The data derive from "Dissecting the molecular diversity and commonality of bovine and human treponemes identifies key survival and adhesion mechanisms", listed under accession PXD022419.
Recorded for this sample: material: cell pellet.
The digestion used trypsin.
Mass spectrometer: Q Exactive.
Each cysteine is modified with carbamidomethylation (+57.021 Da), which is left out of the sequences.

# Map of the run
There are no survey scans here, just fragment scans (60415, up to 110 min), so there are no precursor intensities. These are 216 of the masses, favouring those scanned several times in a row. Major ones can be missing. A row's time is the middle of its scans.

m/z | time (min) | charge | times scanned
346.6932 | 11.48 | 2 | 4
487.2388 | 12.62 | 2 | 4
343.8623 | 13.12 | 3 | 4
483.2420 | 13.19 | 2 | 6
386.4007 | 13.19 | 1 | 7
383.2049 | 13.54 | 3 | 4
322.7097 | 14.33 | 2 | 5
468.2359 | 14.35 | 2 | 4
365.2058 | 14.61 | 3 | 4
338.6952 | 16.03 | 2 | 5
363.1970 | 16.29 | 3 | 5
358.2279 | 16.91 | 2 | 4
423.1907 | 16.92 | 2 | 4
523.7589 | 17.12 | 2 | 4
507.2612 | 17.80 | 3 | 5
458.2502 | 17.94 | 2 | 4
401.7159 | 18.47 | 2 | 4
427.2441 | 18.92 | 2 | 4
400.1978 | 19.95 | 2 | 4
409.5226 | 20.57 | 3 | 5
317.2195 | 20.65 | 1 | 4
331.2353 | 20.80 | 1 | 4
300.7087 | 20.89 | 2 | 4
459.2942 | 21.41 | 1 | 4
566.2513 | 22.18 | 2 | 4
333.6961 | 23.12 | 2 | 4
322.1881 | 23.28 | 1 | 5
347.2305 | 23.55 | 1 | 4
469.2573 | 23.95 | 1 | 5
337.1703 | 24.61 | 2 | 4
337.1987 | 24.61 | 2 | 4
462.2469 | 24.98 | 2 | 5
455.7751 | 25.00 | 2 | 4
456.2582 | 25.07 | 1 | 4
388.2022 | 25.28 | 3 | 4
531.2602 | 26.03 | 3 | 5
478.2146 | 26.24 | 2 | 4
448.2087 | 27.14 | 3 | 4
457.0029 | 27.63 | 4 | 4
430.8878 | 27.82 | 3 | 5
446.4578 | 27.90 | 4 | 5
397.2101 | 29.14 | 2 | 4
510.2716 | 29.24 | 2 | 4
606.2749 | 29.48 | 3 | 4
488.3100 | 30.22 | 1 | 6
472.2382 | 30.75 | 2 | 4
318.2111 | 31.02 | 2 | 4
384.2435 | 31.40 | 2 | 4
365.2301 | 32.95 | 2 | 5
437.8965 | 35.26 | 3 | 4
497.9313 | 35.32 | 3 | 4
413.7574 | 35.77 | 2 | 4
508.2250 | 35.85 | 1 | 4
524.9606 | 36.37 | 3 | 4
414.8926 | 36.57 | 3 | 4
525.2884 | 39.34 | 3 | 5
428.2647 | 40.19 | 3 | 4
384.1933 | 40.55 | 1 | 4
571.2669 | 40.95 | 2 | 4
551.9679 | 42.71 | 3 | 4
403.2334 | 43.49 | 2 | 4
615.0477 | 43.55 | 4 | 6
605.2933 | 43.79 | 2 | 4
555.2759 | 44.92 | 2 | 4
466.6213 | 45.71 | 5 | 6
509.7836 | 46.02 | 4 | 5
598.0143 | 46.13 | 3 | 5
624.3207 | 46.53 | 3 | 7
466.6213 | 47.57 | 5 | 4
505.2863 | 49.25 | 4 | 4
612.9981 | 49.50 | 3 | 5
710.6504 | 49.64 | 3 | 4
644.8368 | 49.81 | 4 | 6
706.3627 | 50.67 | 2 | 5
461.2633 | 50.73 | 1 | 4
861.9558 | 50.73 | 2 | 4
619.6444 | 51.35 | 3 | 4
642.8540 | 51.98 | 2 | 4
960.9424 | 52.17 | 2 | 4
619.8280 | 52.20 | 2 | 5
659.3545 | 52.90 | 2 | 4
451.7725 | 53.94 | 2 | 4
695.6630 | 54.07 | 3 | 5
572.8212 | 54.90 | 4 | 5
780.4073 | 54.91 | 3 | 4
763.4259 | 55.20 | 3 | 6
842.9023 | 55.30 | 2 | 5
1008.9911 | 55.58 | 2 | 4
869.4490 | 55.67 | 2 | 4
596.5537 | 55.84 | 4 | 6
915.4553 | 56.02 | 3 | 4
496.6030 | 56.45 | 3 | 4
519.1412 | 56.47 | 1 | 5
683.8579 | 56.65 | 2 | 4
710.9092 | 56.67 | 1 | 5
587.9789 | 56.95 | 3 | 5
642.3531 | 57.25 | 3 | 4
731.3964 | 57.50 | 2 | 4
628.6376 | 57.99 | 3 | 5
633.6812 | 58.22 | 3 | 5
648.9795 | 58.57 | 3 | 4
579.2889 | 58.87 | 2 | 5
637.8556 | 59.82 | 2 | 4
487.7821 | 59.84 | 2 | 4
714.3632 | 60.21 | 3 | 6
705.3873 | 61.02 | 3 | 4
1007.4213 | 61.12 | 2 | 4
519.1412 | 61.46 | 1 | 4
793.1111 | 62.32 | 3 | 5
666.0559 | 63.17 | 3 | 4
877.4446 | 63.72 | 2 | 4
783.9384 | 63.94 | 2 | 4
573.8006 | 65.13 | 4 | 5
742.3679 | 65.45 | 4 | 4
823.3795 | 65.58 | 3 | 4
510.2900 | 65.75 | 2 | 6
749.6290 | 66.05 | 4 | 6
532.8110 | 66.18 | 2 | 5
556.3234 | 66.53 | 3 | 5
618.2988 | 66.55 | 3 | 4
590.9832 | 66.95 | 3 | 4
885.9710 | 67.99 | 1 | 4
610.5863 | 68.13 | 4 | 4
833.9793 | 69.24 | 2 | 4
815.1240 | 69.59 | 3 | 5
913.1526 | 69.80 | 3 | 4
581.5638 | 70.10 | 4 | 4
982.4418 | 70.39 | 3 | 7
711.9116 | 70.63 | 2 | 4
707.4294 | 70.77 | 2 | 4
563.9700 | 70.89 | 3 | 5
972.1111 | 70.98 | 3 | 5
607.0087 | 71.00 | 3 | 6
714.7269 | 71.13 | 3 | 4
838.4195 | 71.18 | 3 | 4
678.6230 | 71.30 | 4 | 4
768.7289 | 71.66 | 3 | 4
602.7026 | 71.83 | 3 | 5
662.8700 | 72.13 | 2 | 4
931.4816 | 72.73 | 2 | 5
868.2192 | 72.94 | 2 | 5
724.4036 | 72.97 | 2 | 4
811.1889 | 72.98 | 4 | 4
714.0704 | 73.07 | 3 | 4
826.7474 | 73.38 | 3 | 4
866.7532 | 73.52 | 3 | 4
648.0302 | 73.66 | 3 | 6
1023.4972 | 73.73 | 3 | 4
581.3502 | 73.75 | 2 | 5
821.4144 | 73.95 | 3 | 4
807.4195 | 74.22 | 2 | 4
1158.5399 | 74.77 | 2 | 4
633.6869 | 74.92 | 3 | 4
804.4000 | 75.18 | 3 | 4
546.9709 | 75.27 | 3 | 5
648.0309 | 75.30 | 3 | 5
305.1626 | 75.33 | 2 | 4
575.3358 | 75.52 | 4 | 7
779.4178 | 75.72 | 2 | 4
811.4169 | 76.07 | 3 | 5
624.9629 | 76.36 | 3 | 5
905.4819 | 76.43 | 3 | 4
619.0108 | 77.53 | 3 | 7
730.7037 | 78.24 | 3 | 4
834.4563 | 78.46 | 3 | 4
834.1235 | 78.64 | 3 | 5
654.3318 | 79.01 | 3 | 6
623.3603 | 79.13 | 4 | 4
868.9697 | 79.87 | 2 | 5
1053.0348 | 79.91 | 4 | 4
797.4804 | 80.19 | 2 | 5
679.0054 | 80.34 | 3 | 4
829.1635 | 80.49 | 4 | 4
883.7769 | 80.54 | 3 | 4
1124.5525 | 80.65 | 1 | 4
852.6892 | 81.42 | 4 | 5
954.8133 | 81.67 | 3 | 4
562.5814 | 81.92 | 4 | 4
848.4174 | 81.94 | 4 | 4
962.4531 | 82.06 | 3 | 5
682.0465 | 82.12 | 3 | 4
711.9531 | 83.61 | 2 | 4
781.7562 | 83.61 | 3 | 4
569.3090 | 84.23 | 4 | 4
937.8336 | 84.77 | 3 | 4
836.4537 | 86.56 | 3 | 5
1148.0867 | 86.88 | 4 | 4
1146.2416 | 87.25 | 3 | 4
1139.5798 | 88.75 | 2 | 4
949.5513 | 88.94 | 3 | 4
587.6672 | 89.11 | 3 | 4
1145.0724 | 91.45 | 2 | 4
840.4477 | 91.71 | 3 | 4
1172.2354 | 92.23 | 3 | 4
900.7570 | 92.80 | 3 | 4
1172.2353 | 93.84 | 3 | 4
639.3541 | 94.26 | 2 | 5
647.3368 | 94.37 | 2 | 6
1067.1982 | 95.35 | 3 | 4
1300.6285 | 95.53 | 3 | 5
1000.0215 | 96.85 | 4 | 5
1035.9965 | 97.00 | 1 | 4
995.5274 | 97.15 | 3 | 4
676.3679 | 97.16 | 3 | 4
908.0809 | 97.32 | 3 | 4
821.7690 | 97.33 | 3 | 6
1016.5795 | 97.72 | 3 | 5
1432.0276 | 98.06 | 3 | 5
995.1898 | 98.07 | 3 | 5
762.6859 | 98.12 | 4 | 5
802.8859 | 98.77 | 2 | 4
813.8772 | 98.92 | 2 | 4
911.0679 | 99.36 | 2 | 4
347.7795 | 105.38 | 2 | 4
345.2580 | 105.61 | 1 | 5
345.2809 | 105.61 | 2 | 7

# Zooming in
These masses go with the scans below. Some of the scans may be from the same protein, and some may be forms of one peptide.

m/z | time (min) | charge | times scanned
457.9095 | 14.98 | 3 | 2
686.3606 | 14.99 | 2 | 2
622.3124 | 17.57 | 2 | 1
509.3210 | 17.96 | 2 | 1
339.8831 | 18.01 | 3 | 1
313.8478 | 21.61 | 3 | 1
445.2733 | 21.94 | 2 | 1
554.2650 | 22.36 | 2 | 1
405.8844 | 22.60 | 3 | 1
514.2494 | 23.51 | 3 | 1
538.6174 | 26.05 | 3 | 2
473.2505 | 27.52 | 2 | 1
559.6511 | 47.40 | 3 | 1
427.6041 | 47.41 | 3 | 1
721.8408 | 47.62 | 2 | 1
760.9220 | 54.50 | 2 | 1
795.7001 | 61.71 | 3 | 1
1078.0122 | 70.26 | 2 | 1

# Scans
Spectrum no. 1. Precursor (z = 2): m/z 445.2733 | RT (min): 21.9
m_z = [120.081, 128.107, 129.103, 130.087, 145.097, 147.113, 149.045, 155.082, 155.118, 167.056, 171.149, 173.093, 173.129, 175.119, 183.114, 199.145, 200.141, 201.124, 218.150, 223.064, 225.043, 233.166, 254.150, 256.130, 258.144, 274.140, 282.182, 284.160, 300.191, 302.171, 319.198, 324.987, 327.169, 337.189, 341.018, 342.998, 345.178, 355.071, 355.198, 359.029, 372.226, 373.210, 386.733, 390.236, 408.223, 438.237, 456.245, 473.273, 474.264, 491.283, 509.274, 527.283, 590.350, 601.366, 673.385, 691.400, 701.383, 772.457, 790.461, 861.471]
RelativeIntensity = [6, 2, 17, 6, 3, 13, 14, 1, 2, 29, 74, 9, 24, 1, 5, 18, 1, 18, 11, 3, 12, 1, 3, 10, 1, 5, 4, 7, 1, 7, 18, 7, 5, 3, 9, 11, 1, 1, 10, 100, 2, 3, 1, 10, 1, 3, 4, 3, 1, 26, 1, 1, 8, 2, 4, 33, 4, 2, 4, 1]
Labelled peaks:
147.113,y1+ +K
218.150,y2+ +A
319.198,y3+ +T
390.236,y4+ +A
491.283,y5+ +T
590.350,y6+ +V
691.400,y7+ +T
790.461,y8+ +V
199.145,b2+ +VV
300.191,b3+ +T
129.103,y1-H2O+
130.087,y1-NH3+
200.141,y2-H2O+
201.124,y2-NH3+
302.171,y3-NH3+
372.226,y4-H2O+
373.210,y4-NH3+
473.273,y5-H2O+
673.385,y7-H2O+
772.457,y8-H2O+
386.733,y8-H2O++
282.182,b3-H2O+
171.149,a2+
145.097,internal TA-CO
155.082,internal TA-H2O
173.093,internal TA
256.130,internal TAT-H2O
274.140,internal TAT
345.178,internal TATA
Sequence: VVTVTATAK
Certainty: 0.99

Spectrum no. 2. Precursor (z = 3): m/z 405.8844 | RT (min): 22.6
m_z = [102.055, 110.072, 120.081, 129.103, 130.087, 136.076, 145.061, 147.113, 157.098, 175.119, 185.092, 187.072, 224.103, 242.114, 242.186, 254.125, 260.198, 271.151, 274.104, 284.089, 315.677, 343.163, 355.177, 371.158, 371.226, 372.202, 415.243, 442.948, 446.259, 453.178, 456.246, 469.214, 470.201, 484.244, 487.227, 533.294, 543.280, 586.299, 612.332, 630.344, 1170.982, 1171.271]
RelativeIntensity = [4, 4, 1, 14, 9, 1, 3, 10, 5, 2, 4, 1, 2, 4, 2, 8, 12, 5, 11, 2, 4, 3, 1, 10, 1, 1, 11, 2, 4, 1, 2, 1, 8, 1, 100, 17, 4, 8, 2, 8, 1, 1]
Labelled peaks:
147.113,y1+ +K
260.198,y2+ +L
446.259,y4+ +GE
533.294,y5+ +S
630.344,y6+ +P
315.677,y6++
271.151,b2+ +NR
372.202,b3+ +T
487.227,b4+ +D
586.299,b5+ +V
129.103,y1-H2O+
130.087,y1-NH3+
242.186,y2-H2O+
371.226,y3-H2O+
612.332,y6-H2O+
254.125,b2-NH3+
355.177,b3-NH3+
469.214,b4-H2O+
470.201,b4-NH3+
145.061,internal SG
157.098,internal PS-CO
185.092,internal PS
187.072,internal GE
224.103,internal PSG-H2O
242.114,internal PSG
274.104,internal SGE
371.158,internal PSGE
484.244,internal PSGEL
102.055,imm(E)
Sequence: NRTDVPSGELK
Certainty: 0.99

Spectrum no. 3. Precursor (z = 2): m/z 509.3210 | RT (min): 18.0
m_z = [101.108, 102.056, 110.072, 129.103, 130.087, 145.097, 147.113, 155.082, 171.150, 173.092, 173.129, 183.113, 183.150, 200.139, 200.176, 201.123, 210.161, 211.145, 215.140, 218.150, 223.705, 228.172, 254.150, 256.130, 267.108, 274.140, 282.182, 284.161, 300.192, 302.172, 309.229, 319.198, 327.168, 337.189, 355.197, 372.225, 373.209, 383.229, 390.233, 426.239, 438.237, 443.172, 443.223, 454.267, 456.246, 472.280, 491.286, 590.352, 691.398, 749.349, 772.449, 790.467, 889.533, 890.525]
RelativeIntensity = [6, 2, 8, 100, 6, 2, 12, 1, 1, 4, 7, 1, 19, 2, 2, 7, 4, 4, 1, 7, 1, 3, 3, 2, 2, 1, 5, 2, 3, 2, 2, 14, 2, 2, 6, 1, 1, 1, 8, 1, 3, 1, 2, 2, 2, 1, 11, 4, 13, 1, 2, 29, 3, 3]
Compared with scan 1, the neutral mass is about 128.10 Da heavier. Shared peaks include that scan's y1+, y2+, y3+, y4+, y5+, y6+, y7+ and y8+.
Labelled peaks:
147.113,y1+ +K
218.150,y2+ +A
319.198,y3+ +T
390.233,y4+ +A
491.286,y5+ +T
590.352,y6+ +V
691.398,y7+ +T
790.467,y8+ +V
889.533,y9+ +V
228.172,b2+ +KV
129.103,y1-H2O+
130.087,y1-NH3+
200.139,y2-H2O+
201.123,y2-NH3+
302.172,y3-NH3+
372.225,y4-H2O+
373.209,y4-NH3+
772.449,y8-H2O+
210.161,b2-H2O+
211.145,b2-NH3+
309.229,b3-H2O+
101.108,a1+
200.176,a2+
145.097,internal TA-CO
155.082,internal TA-H2O
173.092,internal TA
256.130,internal TAT-H2O
274.140,internal TAT
282.182,internal VVT-H2O
300.192,internal VVT
Sequence: KVVTVTATAK
Certainty: 0.99

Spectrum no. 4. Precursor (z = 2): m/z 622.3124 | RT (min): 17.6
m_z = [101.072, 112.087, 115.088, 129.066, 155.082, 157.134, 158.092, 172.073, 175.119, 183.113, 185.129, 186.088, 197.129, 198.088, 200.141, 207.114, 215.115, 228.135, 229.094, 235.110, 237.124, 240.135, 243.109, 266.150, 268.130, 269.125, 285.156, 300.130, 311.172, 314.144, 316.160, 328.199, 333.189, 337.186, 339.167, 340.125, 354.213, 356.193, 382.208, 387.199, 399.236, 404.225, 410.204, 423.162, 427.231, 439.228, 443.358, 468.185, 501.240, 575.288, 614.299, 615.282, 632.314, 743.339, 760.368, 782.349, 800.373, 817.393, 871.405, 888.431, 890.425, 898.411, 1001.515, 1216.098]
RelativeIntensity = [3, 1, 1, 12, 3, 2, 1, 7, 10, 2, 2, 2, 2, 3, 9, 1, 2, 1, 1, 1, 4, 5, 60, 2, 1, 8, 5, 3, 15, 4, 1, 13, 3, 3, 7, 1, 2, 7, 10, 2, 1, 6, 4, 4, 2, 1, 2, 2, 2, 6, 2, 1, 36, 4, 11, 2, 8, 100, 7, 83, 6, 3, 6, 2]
Labelled peaks:
175.119,y1+ +R
333.189,y3+ +GT
404.225,y4+ +A
575.288,y6+ +GN
632.314,y7+ +G
760.368,y8+ +Q
817.393,y9+ +G
888.431,y10+ +A
1001.515,y11+ +L
129.066,b2+ +AG
243.109,b3+ +N
356.193,b4+ +L
427.231,b5+ +A
158.092,y1-NH3+
316.160,y3-NH3+
387.199,y4-NH3+
501.240,y5-NH3+
614.299,y7-H2O+
615.282,y7-NH3+
743.339,y8-NH3+
800.373,y9-NH3+
871.405,y10-NH3+
339.167,b4-NH3+
410.204,b5-NH3+
101.072,a2+
215.115,a3+
328.199,a4+
399.236,a5+
157.134,internal LA-CO
172.073,internal GN
185.129,internal LA
186.088,internal GQ
200.141,internal NL-CO
228.135,internal NL
229.094,internal GGN
285.156,internal GNL
300.130,internal GQGG
314.144,internal AGQG
112.087,imm(R-NH3)
Sequence: AGNLAGQGGNAGTR
Certainty: 0.99

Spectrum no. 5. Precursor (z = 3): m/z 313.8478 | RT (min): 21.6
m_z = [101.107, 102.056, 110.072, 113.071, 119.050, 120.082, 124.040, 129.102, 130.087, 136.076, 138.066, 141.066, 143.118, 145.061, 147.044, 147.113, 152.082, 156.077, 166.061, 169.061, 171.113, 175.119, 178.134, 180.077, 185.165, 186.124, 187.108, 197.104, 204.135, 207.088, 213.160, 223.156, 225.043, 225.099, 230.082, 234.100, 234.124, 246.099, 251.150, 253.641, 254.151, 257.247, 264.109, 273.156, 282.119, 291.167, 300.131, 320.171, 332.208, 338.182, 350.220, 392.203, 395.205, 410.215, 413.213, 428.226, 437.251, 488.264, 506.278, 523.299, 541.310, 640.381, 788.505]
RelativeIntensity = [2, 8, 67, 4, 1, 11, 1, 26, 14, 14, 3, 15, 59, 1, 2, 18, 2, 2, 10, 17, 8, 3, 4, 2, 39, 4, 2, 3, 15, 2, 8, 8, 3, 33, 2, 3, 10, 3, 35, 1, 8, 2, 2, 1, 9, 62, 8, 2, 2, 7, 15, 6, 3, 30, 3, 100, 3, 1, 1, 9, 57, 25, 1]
Labelled peaks:
147.113,y1+ +K
204.135,y2+ +G
291.167,y3+ +S
428.226,y4+ +H
541.310,y5+ +L
640.381,y6+ +V
129.102,y1-H2O+
130.087,y1-NH3+
186.124,y2-H2O+
187.108,y2-NH3+
273.156,y3-H2O+
410.215,y4-H2O+
523.299,y5-H2O+
169.061,b2-H2O+
102.056,a1+
143.118,internal GI-CO
145.061,internal SG
171.113,internal GI
185.165,internal IV-CO
197.104,internal HS-CO
207.088,internal HS-H2O
213.160,internal IV
223.156,internal LH-CO
225.099,internal HS
251.150,internal LH
264.109,internal HSG-H2O
282.119,internal HSG
320.171,internal LHS-H2O
338.182,internal LHS
350.220,internal VLH
395.205,internal LHSG
437.251,internal VLHS
101.107,imm(K)
110.072,imm(H)
Sequence: EGIVLHSGK
Certainty: 0.99

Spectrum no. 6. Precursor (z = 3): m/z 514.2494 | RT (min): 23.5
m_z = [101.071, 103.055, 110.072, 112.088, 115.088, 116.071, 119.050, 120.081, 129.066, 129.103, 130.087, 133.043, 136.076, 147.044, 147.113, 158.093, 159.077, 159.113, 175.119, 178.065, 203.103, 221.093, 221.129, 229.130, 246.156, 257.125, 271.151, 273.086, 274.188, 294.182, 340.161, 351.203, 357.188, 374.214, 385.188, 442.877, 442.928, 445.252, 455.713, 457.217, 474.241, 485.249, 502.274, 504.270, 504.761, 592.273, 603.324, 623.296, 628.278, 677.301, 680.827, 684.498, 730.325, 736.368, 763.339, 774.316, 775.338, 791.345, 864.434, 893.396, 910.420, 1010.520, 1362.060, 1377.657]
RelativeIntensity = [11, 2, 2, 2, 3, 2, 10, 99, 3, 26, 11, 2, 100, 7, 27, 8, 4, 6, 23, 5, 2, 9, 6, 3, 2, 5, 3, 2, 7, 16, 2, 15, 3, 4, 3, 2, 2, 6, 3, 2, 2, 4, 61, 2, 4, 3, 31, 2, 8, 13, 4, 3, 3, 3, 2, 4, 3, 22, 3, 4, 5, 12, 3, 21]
Labelled peaks:
175.119,y1+ +R
246.156,y2+ +A
374.214,y3+ +Q
445.252,y4+ +A
502.274,y5+ +G
603.324,y6+ +T
864.434,y8+ +NF
1377.657,y13+
221.093,b2+ +YG
677.301,b6+
791.345,b7+ +N
158.093,y1-NH3+
229.130,y2-NH3+
357.188,y3-NH3+
485.249,y5-NH3+
680.827,y13-NH3++
774.316,b7-NH3+
129.066,internal GA
159.077,internal TG
257.125,internal GAQ
271.151,internal GGR
457.217,internal GRQD
101.071,imm(Q)
112.088,imm(R-NH3)
120.081,imm(F)
136.076,imm(Y)
Sequence: YGGRQDNFTGAQAR
Certainty: 0.99

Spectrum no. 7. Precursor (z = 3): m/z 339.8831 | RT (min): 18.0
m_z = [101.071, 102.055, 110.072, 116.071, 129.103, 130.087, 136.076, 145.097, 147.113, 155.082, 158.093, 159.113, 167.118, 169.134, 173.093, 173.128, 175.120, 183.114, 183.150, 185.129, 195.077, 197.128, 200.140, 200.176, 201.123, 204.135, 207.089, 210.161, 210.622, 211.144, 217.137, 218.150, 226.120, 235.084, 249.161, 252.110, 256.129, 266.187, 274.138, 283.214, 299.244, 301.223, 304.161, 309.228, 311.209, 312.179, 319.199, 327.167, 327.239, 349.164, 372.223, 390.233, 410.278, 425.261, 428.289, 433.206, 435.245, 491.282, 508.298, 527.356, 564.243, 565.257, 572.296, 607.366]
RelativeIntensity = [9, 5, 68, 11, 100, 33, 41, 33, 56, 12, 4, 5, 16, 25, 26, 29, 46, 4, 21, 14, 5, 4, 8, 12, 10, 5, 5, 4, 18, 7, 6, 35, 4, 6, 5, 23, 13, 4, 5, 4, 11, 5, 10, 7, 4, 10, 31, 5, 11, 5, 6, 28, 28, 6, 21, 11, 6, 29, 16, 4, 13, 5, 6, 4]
Same neutral mass as scan 3, at another charge and at about the same time. The peaks in common include scan 3's y1+, y2+, y3+, y4+ and y5+.
Labelled peaks:
147.113,y1+ +K
218.150,y2+ +A
319.199,y3+ +T
390.233,y4+ +A
491.282,y5+ +T
327.239,b3+ +KVV
428.289,b4+ +T
527.356,b5+ +V
129.103,y1-H2O+
130.087,y1-NH3+
200.140,y2-H2O+
201.123,y2-NH3+
372.223,y4-H2O+
210.161,b2-H2O+
211.144,b2-NH3+
309.228,b3-H2O+
410.278,b4-H2O+
200.176,a2+
299.244,a3+
256.129,internal TAT-H2O
274.138,internal TAT
Sequence: KVVTVTATAK
Certainty: 0.99

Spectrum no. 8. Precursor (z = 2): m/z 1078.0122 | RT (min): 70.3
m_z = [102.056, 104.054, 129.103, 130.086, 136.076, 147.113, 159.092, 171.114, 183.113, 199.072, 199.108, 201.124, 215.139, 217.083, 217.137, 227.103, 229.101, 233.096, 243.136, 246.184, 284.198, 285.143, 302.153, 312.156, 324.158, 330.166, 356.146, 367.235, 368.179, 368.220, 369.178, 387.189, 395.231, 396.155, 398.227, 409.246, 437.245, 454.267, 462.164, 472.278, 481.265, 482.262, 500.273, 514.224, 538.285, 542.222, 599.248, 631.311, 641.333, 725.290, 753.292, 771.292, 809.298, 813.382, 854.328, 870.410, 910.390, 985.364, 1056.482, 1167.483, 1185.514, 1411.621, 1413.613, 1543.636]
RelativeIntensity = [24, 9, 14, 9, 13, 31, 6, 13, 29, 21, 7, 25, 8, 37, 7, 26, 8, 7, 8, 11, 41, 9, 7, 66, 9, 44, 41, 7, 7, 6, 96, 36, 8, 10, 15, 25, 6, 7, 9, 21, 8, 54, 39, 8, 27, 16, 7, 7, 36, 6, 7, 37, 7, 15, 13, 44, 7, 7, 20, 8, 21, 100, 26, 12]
Labelled peaks:
147.113,y1+ +K
246.184,y2+ +V
409.246,y3+ +Y
641.333,y5+ +TM
813.382,y7+ +GD
870.410,y8+ +G
1056.482,y9+ +W
1411.621,y12+ +PEE
201.124,b2+ +LS
330.166,b3+ +E
500.273,b5+ +LG
129.103,y1-H2O+
130.086,y1-NH3+
183.113,b2-H2O+
312.156,b3-H2O+
482.262,b5-H2O+
472.278,a5+
171.114,internal LG
199.072,internal SE-H2O
199.108,internal PE-CO
215.139,internal EL-CO
217.083,internal SE
227.103,internal PE
229.101,internal MP
233.096,internal TM
243.136,internal EL
284.198,internal LGL
302.153,internal GLM
356.146,internal PEE
387.189,internal SELG
542.222,internal PEEW
599.248,internal PEEWG
102.056,imm(E)
104.054,imm(M)
136.076,imm(Y)
159.092,imm(W)
Sequence: LSELGLMPEEWGGDTMYVK
Certainty: 0.98

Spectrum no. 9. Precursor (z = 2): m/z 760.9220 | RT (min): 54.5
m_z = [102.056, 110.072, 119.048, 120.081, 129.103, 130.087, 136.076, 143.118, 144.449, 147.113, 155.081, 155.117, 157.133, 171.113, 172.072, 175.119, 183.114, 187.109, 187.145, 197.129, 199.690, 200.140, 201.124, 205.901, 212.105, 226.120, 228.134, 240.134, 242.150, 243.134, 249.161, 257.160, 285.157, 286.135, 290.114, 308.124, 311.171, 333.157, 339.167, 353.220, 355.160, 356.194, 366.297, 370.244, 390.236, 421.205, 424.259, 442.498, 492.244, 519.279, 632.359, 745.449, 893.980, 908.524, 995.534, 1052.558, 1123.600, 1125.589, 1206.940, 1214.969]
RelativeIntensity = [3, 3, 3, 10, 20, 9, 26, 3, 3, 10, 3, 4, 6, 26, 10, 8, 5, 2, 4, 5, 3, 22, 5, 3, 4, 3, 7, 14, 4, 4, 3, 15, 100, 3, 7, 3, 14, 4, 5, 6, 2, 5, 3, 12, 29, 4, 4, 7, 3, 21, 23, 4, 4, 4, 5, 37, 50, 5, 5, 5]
Labelled peaks:
147.113,y1+ +K
390.236,y4+ +GSV
519.279,y5+ +E
632.359,y6+ +L
745.449,y7+ +I
908.524,y8+ +Y
995.534,y9+ +S
1052.558,y10+ +G
1123.600,y11+ +A
171.113,b2+ +IG
285.157,b3+ +N
129.103,y1-H2O+
130.087,y1-NH3+
143.118,a2+
257.160,a3+
172.072,internal GN
187.109,internal SV
200.140,internal NI-CO
228.134,internal NI
242.150,internal IAG
243.134,internal LE
290.114,internal GSY-H2O
308.124,internal GSY
356.194,internal GNIA
102.056,imm(E)
136.076,imm(Y)
Sequence: IGNIAGSYILEGSVK
Certainty: 0.99

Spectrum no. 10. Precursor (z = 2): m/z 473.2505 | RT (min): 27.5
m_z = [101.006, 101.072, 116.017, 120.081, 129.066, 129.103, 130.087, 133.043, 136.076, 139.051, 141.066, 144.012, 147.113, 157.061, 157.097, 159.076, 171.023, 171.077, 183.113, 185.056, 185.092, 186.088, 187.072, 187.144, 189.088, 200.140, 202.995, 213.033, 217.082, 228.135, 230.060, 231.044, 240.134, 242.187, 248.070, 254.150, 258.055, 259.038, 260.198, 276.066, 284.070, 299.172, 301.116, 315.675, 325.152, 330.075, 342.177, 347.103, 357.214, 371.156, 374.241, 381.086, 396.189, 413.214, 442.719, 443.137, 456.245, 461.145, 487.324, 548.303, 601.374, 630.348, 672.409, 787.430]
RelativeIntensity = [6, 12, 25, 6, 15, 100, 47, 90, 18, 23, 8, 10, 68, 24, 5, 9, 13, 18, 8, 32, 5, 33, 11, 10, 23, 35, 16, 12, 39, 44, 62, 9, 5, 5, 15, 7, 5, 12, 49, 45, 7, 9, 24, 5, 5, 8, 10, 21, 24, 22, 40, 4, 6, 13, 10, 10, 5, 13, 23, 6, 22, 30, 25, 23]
Compared with scan 2, the neutral mass is about 270.14 Da lighter. The peaks in common include scan 2's y1+, y2+, y6+ and y6++. Shifted by that mass: scan 2's b4+ to 217.082 (b2+ here).
Labelled peaks:
147.113,y1+ +K
260.198,y2+ +L
630.348,y6+
315.675,y6++
217.082,b2+ +TD
129.103,y1-H2O+
130.087,y1-NH3+
242.187,y2-H2O+
189.088,a2+
Sequence: TDVPSGELK
Certainty: 0.95
Probably mixed in: CDANINLK [z=2] - b2+ 276.066, b3+ 347.103, y3+ 374.241, b4+ 461.145, y4+ 487.324, y6+ 672.409, y7+ 787.430

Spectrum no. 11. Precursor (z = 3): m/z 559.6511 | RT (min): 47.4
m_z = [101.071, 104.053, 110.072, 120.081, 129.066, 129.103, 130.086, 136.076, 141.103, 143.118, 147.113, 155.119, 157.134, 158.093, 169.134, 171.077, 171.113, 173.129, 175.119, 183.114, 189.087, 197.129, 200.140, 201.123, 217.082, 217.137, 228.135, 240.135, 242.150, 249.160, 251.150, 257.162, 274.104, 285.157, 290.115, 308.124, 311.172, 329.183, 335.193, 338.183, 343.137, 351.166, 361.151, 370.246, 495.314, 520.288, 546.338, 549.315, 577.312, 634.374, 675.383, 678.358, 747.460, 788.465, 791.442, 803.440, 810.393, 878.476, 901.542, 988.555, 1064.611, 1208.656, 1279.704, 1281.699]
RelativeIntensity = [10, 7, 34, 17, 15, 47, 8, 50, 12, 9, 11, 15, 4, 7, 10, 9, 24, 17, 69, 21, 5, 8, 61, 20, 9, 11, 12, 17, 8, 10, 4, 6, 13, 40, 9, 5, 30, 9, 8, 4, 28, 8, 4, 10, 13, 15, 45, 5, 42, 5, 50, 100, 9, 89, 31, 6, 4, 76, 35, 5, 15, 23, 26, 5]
Against scan 9, the neutral mass is about 156.10 Da heavier. The peaks in common include that scan's b2+ and b3+. Shifted by that mass: scan 9's y4+ to 546.338 (y5+ here), y5+ to 675.383 (y6+ here), y6+ to 788.465 (y7+ here), y7+ to 901.542 (y8+ here), y8+ to 1064.611 (y9+ here).
Labelled peaks:
175.119,y1+ +R
546.338,y5+
675.383,y6+ +E
788.465,y7+ +L
901.542,y8+ +I
1064.611,y9+ +Y
1208.656,y11+ +GS
1279.704,y12+ +A
171.113,b2+ +IG
285.157,b3+ +N
158.093,y1-NH3+
143.118,a2+
257.162,a3+
242.150,internal IAG
274.104,internal EGS
290.115,internal GSY-H2O
308.124,internal GSY
329.183,internal IAGS
136.076,imm(Y)
Sequence: IGNIAGSYILEGSVKR
Certainty: 0.99

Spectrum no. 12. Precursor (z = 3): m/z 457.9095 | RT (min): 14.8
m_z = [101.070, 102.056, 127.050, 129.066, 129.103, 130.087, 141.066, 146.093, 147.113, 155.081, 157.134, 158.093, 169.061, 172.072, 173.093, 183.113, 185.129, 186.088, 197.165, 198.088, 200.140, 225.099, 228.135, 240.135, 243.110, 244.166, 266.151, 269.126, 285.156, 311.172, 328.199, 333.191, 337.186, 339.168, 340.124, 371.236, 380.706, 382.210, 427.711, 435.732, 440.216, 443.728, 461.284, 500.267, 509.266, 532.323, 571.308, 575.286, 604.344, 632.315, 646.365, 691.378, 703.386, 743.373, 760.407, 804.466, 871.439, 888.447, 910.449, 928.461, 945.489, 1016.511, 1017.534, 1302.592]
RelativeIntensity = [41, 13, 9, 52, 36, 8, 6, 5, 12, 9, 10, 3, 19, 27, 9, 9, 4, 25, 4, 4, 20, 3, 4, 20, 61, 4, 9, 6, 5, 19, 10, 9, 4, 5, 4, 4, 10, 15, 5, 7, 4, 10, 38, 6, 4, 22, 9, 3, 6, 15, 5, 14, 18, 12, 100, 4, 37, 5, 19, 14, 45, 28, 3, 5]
Against scan 4, the neutral mass is about 128.10 Da heavier. The peaks in common include scan 4's b2+ and b3+. Shifted by that mass: scan 4's y3+ to 461.284 (y4+ here), y4+ to 532.323 (y5+ here), y6+ to 703.386 (y7+ here), y7+ to 760.407 (y8+ here), y9+ to 945.489 (y10+ here).
Labelled peaks:
147.113,y1+ +K
461.284,y4+ +GTR
532.323,y5+ +A
646.365,y6+ +N
703.386,y7+ +G
760.407,y8+ +G
380.706,y8++
945.489,y10+ +GQ
129.066,b2+ +AG
243.110,b3+ +N
129.103,y1-H2O+
130.087,y1-NH3+
871.439,y9-NH3+
435.732,y9-H2O++
928.461,y10-NH3+
225.099,b3-H2O+
339.168,b4-NH3+
101.070,a2+
157.134,internal LA-CO
158.093,internal GQ-CO
172.072,internal GN
185.129,internal LA
186.088,internal GQ
200.140,internal NL-CO
228.135,internal NL
285.156,internal GNL
Sequence: AGNLAGQGGNAGTRK
Certainty: 0.99

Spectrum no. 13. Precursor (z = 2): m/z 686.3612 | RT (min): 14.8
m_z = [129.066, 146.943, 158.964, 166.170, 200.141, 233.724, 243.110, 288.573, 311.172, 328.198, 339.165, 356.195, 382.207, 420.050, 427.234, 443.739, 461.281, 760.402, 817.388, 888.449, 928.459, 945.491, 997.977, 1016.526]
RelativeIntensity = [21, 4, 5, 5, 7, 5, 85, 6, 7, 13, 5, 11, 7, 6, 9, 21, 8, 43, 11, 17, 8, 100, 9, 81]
The same neutral mass as scan 12, at another charge and at about the same time. The peaks in common include scan 12's b2+, b3+, y4+, y8+ and y10+.
Labelled peaks:
461.281,y4+
760.402,y8+
945.491,y10+ +GQ
1016.526,y11+ +A
129.066,b2+ +AG
243.110,b3+ +N
356.195,b4+ +L
427.234,b5+ +A
928.459,y10-NH3+
339.165,b4-NH3+
328.198,a4+
Sequence: AGNLAGQGGNAGTRK
Certainty: 0.99

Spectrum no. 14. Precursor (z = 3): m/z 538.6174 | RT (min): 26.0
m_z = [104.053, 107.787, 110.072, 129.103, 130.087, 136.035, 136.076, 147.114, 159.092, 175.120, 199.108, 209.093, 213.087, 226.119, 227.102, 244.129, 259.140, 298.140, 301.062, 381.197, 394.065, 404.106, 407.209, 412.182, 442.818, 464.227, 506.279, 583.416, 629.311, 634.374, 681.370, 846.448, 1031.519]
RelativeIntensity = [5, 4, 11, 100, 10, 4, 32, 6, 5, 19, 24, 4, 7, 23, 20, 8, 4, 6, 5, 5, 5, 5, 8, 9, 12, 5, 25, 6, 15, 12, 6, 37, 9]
Labelled peaks:
175.120,y1+ +R
407.209,y3+ +MT
506.279,y4+ +V
634.374,y5+ +K
846.448,y7+ +PD
1031.519,y9+ +AN
629.311,y11++ +PE
259.140,y2-NH3+
298.140,internal PEA
412.182,internal PEAN
104.053,imm(M)
Sequence: IDKPEANPDKVMTR
Certainty: 0.99

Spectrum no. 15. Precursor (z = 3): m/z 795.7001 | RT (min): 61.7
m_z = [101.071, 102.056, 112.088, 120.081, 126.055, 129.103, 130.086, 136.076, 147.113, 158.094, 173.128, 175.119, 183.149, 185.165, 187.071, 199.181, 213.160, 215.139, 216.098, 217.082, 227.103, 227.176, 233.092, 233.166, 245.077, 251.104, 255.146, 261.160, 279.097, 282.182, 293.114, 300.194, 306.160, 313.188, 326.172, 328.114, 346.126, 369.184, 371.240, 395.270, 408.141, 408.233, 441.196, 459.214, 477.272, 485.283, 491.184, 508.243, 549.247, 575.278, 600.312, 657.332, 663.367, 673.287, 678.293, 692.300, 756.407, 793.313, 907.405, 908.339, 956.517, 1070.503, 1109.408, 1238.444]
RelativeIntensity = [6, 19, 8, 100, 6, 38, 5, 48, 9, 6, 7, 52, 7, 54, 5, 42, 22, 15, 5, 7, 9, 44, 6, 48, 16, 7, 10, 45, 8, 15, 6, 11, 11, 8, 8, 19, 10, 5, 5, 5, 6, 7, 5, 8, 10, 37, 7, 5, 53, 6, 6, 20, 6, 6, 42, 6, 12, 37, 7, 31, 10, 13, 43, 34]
Labelled peaks:
175.119,y1+ +R
306.160,y2+ +M
549.247,y5+ +GGE
678.293,y6+ +E
793.313,y7+ +D
908.339,y8+ +D
1109.408,y10+ +SN
1238.444,y11+ +E
213.160,b2+ +LV
300.194,b3+ +S
158.094,y1-NH3+
282.182,b3-H2O+
395.270,b4-H2O+
185.165,a2+
328.114,internal DET-H2O
346.126,internal DET
408.141,internal YDE
102.056,imm(E)
112.088,imm(R-NH3)
136.076,imm(Y)
Sequence: LVSLYDETLIESNDDEGGEMR
Certainty: 0.99

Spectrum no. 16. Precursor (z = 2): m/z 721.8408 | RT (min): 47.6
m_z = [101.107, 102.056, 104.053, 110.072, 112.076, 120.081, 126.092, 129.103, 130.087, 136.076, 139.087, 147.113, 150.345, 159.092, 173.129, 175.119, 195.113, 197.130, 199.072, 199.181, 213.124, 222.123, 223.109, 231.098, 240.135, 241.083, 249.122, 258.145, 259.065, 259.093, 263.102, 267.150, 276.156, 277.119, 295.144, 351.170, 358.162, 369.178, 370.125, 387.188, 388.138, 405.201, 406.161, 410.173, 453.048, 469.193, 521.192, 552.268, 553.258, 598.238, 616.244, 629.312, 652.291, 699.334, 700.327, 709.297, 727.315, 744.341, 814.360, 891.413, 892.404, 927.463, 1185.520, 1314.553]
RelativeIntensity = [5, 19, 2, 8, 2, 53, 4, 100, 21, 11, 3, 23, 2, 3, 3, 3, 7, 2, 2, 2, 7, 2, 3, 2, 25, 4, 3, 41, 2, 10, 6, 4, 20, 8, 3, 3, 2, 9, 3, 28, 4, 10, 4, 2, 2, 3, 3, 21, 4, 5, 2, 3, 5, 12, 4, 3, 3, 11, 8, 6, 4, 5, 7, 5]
Labelled peaks:
147.113,y1+ +K
276.156,y2+ +E
405.201,y3+ +E
552.268,y4+ +F
699.334,y5+ +F
814.360,y6+ +D
1185.520,y9+ +EEL
258.145,b2+ +KE
387.188,b3+ +E
629.312,b5+ +EL
744.341,b6+ +D
891.413,b7+ +F
129.103,y1-H2O+
130.087,y1-NH3+
240.135,b2-H2O+
369.178,b3-H2O+
727.315,b6-NH3+
101.107,a1+
231.098,internal EE-CO
241.083,internal EE-H2O
249.122,internal FE-CO
259.093,internal EE
263.102,internal DF
267.150,internal FF-CO
277.119,internal FE
295.144,internal FF
358.162,internal ELD
370.125,internal EEE-H2O
388.138,internal EEE
406.161,internal FEE
410.173,internal DFF
102.056,imm(E)
120.081,imm(F)
Sequence: KEEELDFFEEK
Certainty: 0.99

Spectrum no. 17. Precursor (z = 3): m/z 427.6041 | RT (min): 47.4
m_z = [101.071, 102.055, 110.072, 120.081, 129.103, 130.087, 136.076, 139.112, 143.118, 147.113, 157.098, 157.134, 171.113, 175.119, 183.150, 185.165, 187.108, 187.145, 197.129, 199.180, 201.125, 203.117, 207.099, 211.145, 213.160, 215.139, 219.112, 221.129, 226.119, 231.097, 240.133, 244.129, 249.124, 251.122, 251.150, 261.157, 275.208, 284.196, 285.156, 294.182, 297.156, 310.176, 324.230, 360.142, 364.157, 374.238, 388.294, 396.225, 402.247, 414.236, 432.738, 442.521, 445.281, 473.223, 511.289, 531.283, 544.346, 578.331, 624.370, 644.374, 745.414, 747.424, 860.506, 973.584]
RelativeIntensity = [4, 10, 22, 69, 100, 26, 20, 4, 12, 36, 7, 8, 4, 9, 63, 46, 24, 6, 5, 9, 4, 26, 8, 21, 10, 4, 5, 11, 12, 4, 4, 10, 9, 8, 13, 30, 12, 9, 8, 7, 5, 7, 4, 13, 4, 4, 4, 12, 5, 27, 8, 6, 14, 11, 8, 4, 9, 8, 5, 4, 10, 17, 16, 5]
Labelled peaks:
147.113,y1+ +K
261.157,y2+ +N
374.238,y3+ +I
445.281,y4+ +A
544.346,y5+ +V
414.236,b4+
511.289,b5+ +P
624.370,b6+ +I
129.103,y1-H2O+
130.087,y1-NH3+
244.129,y2-NH3+
297.156,b3-H2O+
396.225,b4-H2O+
284.196,internal IVA
324.230,internal PII
Sequence: DAKVPIIVAINK
Certainty: 0.99

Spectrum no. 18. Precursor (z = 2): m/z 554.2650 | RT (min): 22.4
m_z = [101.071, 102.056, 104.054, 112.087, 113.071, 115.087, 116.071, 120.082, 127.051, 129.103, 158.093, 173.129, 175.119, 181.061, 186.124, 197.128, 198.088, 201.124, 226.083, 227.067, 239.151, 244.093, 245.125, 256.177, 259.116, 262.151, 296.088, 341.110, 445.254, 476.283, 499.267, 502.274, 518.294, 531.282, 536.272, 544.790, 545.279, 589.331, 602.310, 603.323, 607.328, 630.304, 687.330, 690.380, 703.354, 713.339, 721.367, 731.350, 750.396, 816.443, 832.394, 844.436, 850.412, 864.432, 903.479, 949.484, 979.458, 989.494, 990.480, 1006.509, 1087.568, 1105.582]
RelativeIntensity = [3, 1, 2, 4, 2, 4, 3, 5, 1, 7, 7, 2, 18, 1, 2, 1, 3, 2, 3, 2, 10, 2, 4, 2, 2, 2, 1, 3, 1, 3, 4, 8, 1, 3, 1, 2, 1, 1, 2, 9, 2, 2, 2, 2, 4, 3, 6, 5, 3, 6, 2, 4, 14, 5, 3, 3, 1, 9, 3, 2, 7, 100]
Relative to scan 6, this peptide measures about 433.21 Da lighter. Shared peaks include that scan's y1+, y4+, y5+, y6+ and y8+. Shifted by that mass: that scan's b6+ to 244.093 (b2+ here).
Labelled peaks:
175.119,y1+ +R
445.254,y4+ +AQA
502.274,y5+ +G
603.323,y6+ +T
750.396,y7+ +F
864.432,y8+ +N
979.458,y9+ +D
244.093,b2+ +QD
158.093,y1-NH3+
226.083,b2-H2O+
227.067,b2-NH3+
341.110,b3-NH3+
101.071,a1+
112.087,imm(R-NH3)
120.082,imm(F)
Sequence: QDNFTGAQAR
Certainty: 0.99
Probably mixed in: VRENMTLSR [z=2] - b2+ 256.177, y2+ 262.151, y4+ 476.283, b4+ 499.267, y5+ 607.328, b5+ 630.304, y6+ 721.367, b6+ 731.350, b7+ 844.436, y7+ 850.412, y8+ 1006.509

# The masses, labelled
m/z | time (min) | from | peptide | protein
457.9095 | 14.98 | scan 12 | AGNLAGQGGNAGTRK | infB
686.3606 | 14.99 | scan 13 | AGNLAGQGGNAGTRK | infB
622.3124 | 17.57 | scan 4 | AGNLAGQGGNAGTR | infB
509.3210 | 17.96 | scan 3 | KVVTVTATAK | infB
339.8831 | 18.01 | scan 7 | KVVTVTATAK | infB
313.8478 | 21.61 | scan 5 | EGIVLHSGK | infB
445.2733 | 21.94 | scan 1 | VVTVTATAK | infB
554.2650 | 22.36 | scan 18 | QDNFTGAQAR | infB
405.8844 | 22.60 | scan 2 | NRTDVPSGELK | infB
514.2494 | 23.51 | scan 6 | YGGRQDNFTGAQAR | infB
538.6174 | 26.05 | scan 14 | IDKPEANPDKVMTR | infB
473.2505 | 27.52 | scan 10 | TDVPSGELK | infB
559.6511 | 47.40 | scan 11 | IGNIAGSYILEGSVKR | infB
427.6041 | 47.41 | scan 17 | DAKVPIIVAINK | infB
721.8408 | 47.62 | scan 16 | KEEELDFFEEK | infB
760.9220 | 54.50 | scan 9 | IGNIAGSYILEGSVK | infB
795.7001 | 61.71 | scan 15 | LVSLYDETLIESNDDEGGEMR | infB
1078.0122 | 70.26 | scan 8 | LSELGLMPEEWGGDTMYVK | infB

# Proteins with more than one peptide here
- Scans 1, 2, 3, 4, 5, 6, 7, 8, 9, 10, 11, 12, 13, 14, 15, 16, 17 and 18: 16 peptides of Translation initiation factor IF-2 (infB, A0AAE6IRQ9, Treponema phagedenis). These scans cover residues 17-27, 57-66, 160-174, 177-190, 273-283, 359-379, 479-523, 801-816 and 825-833 of its 896 residues.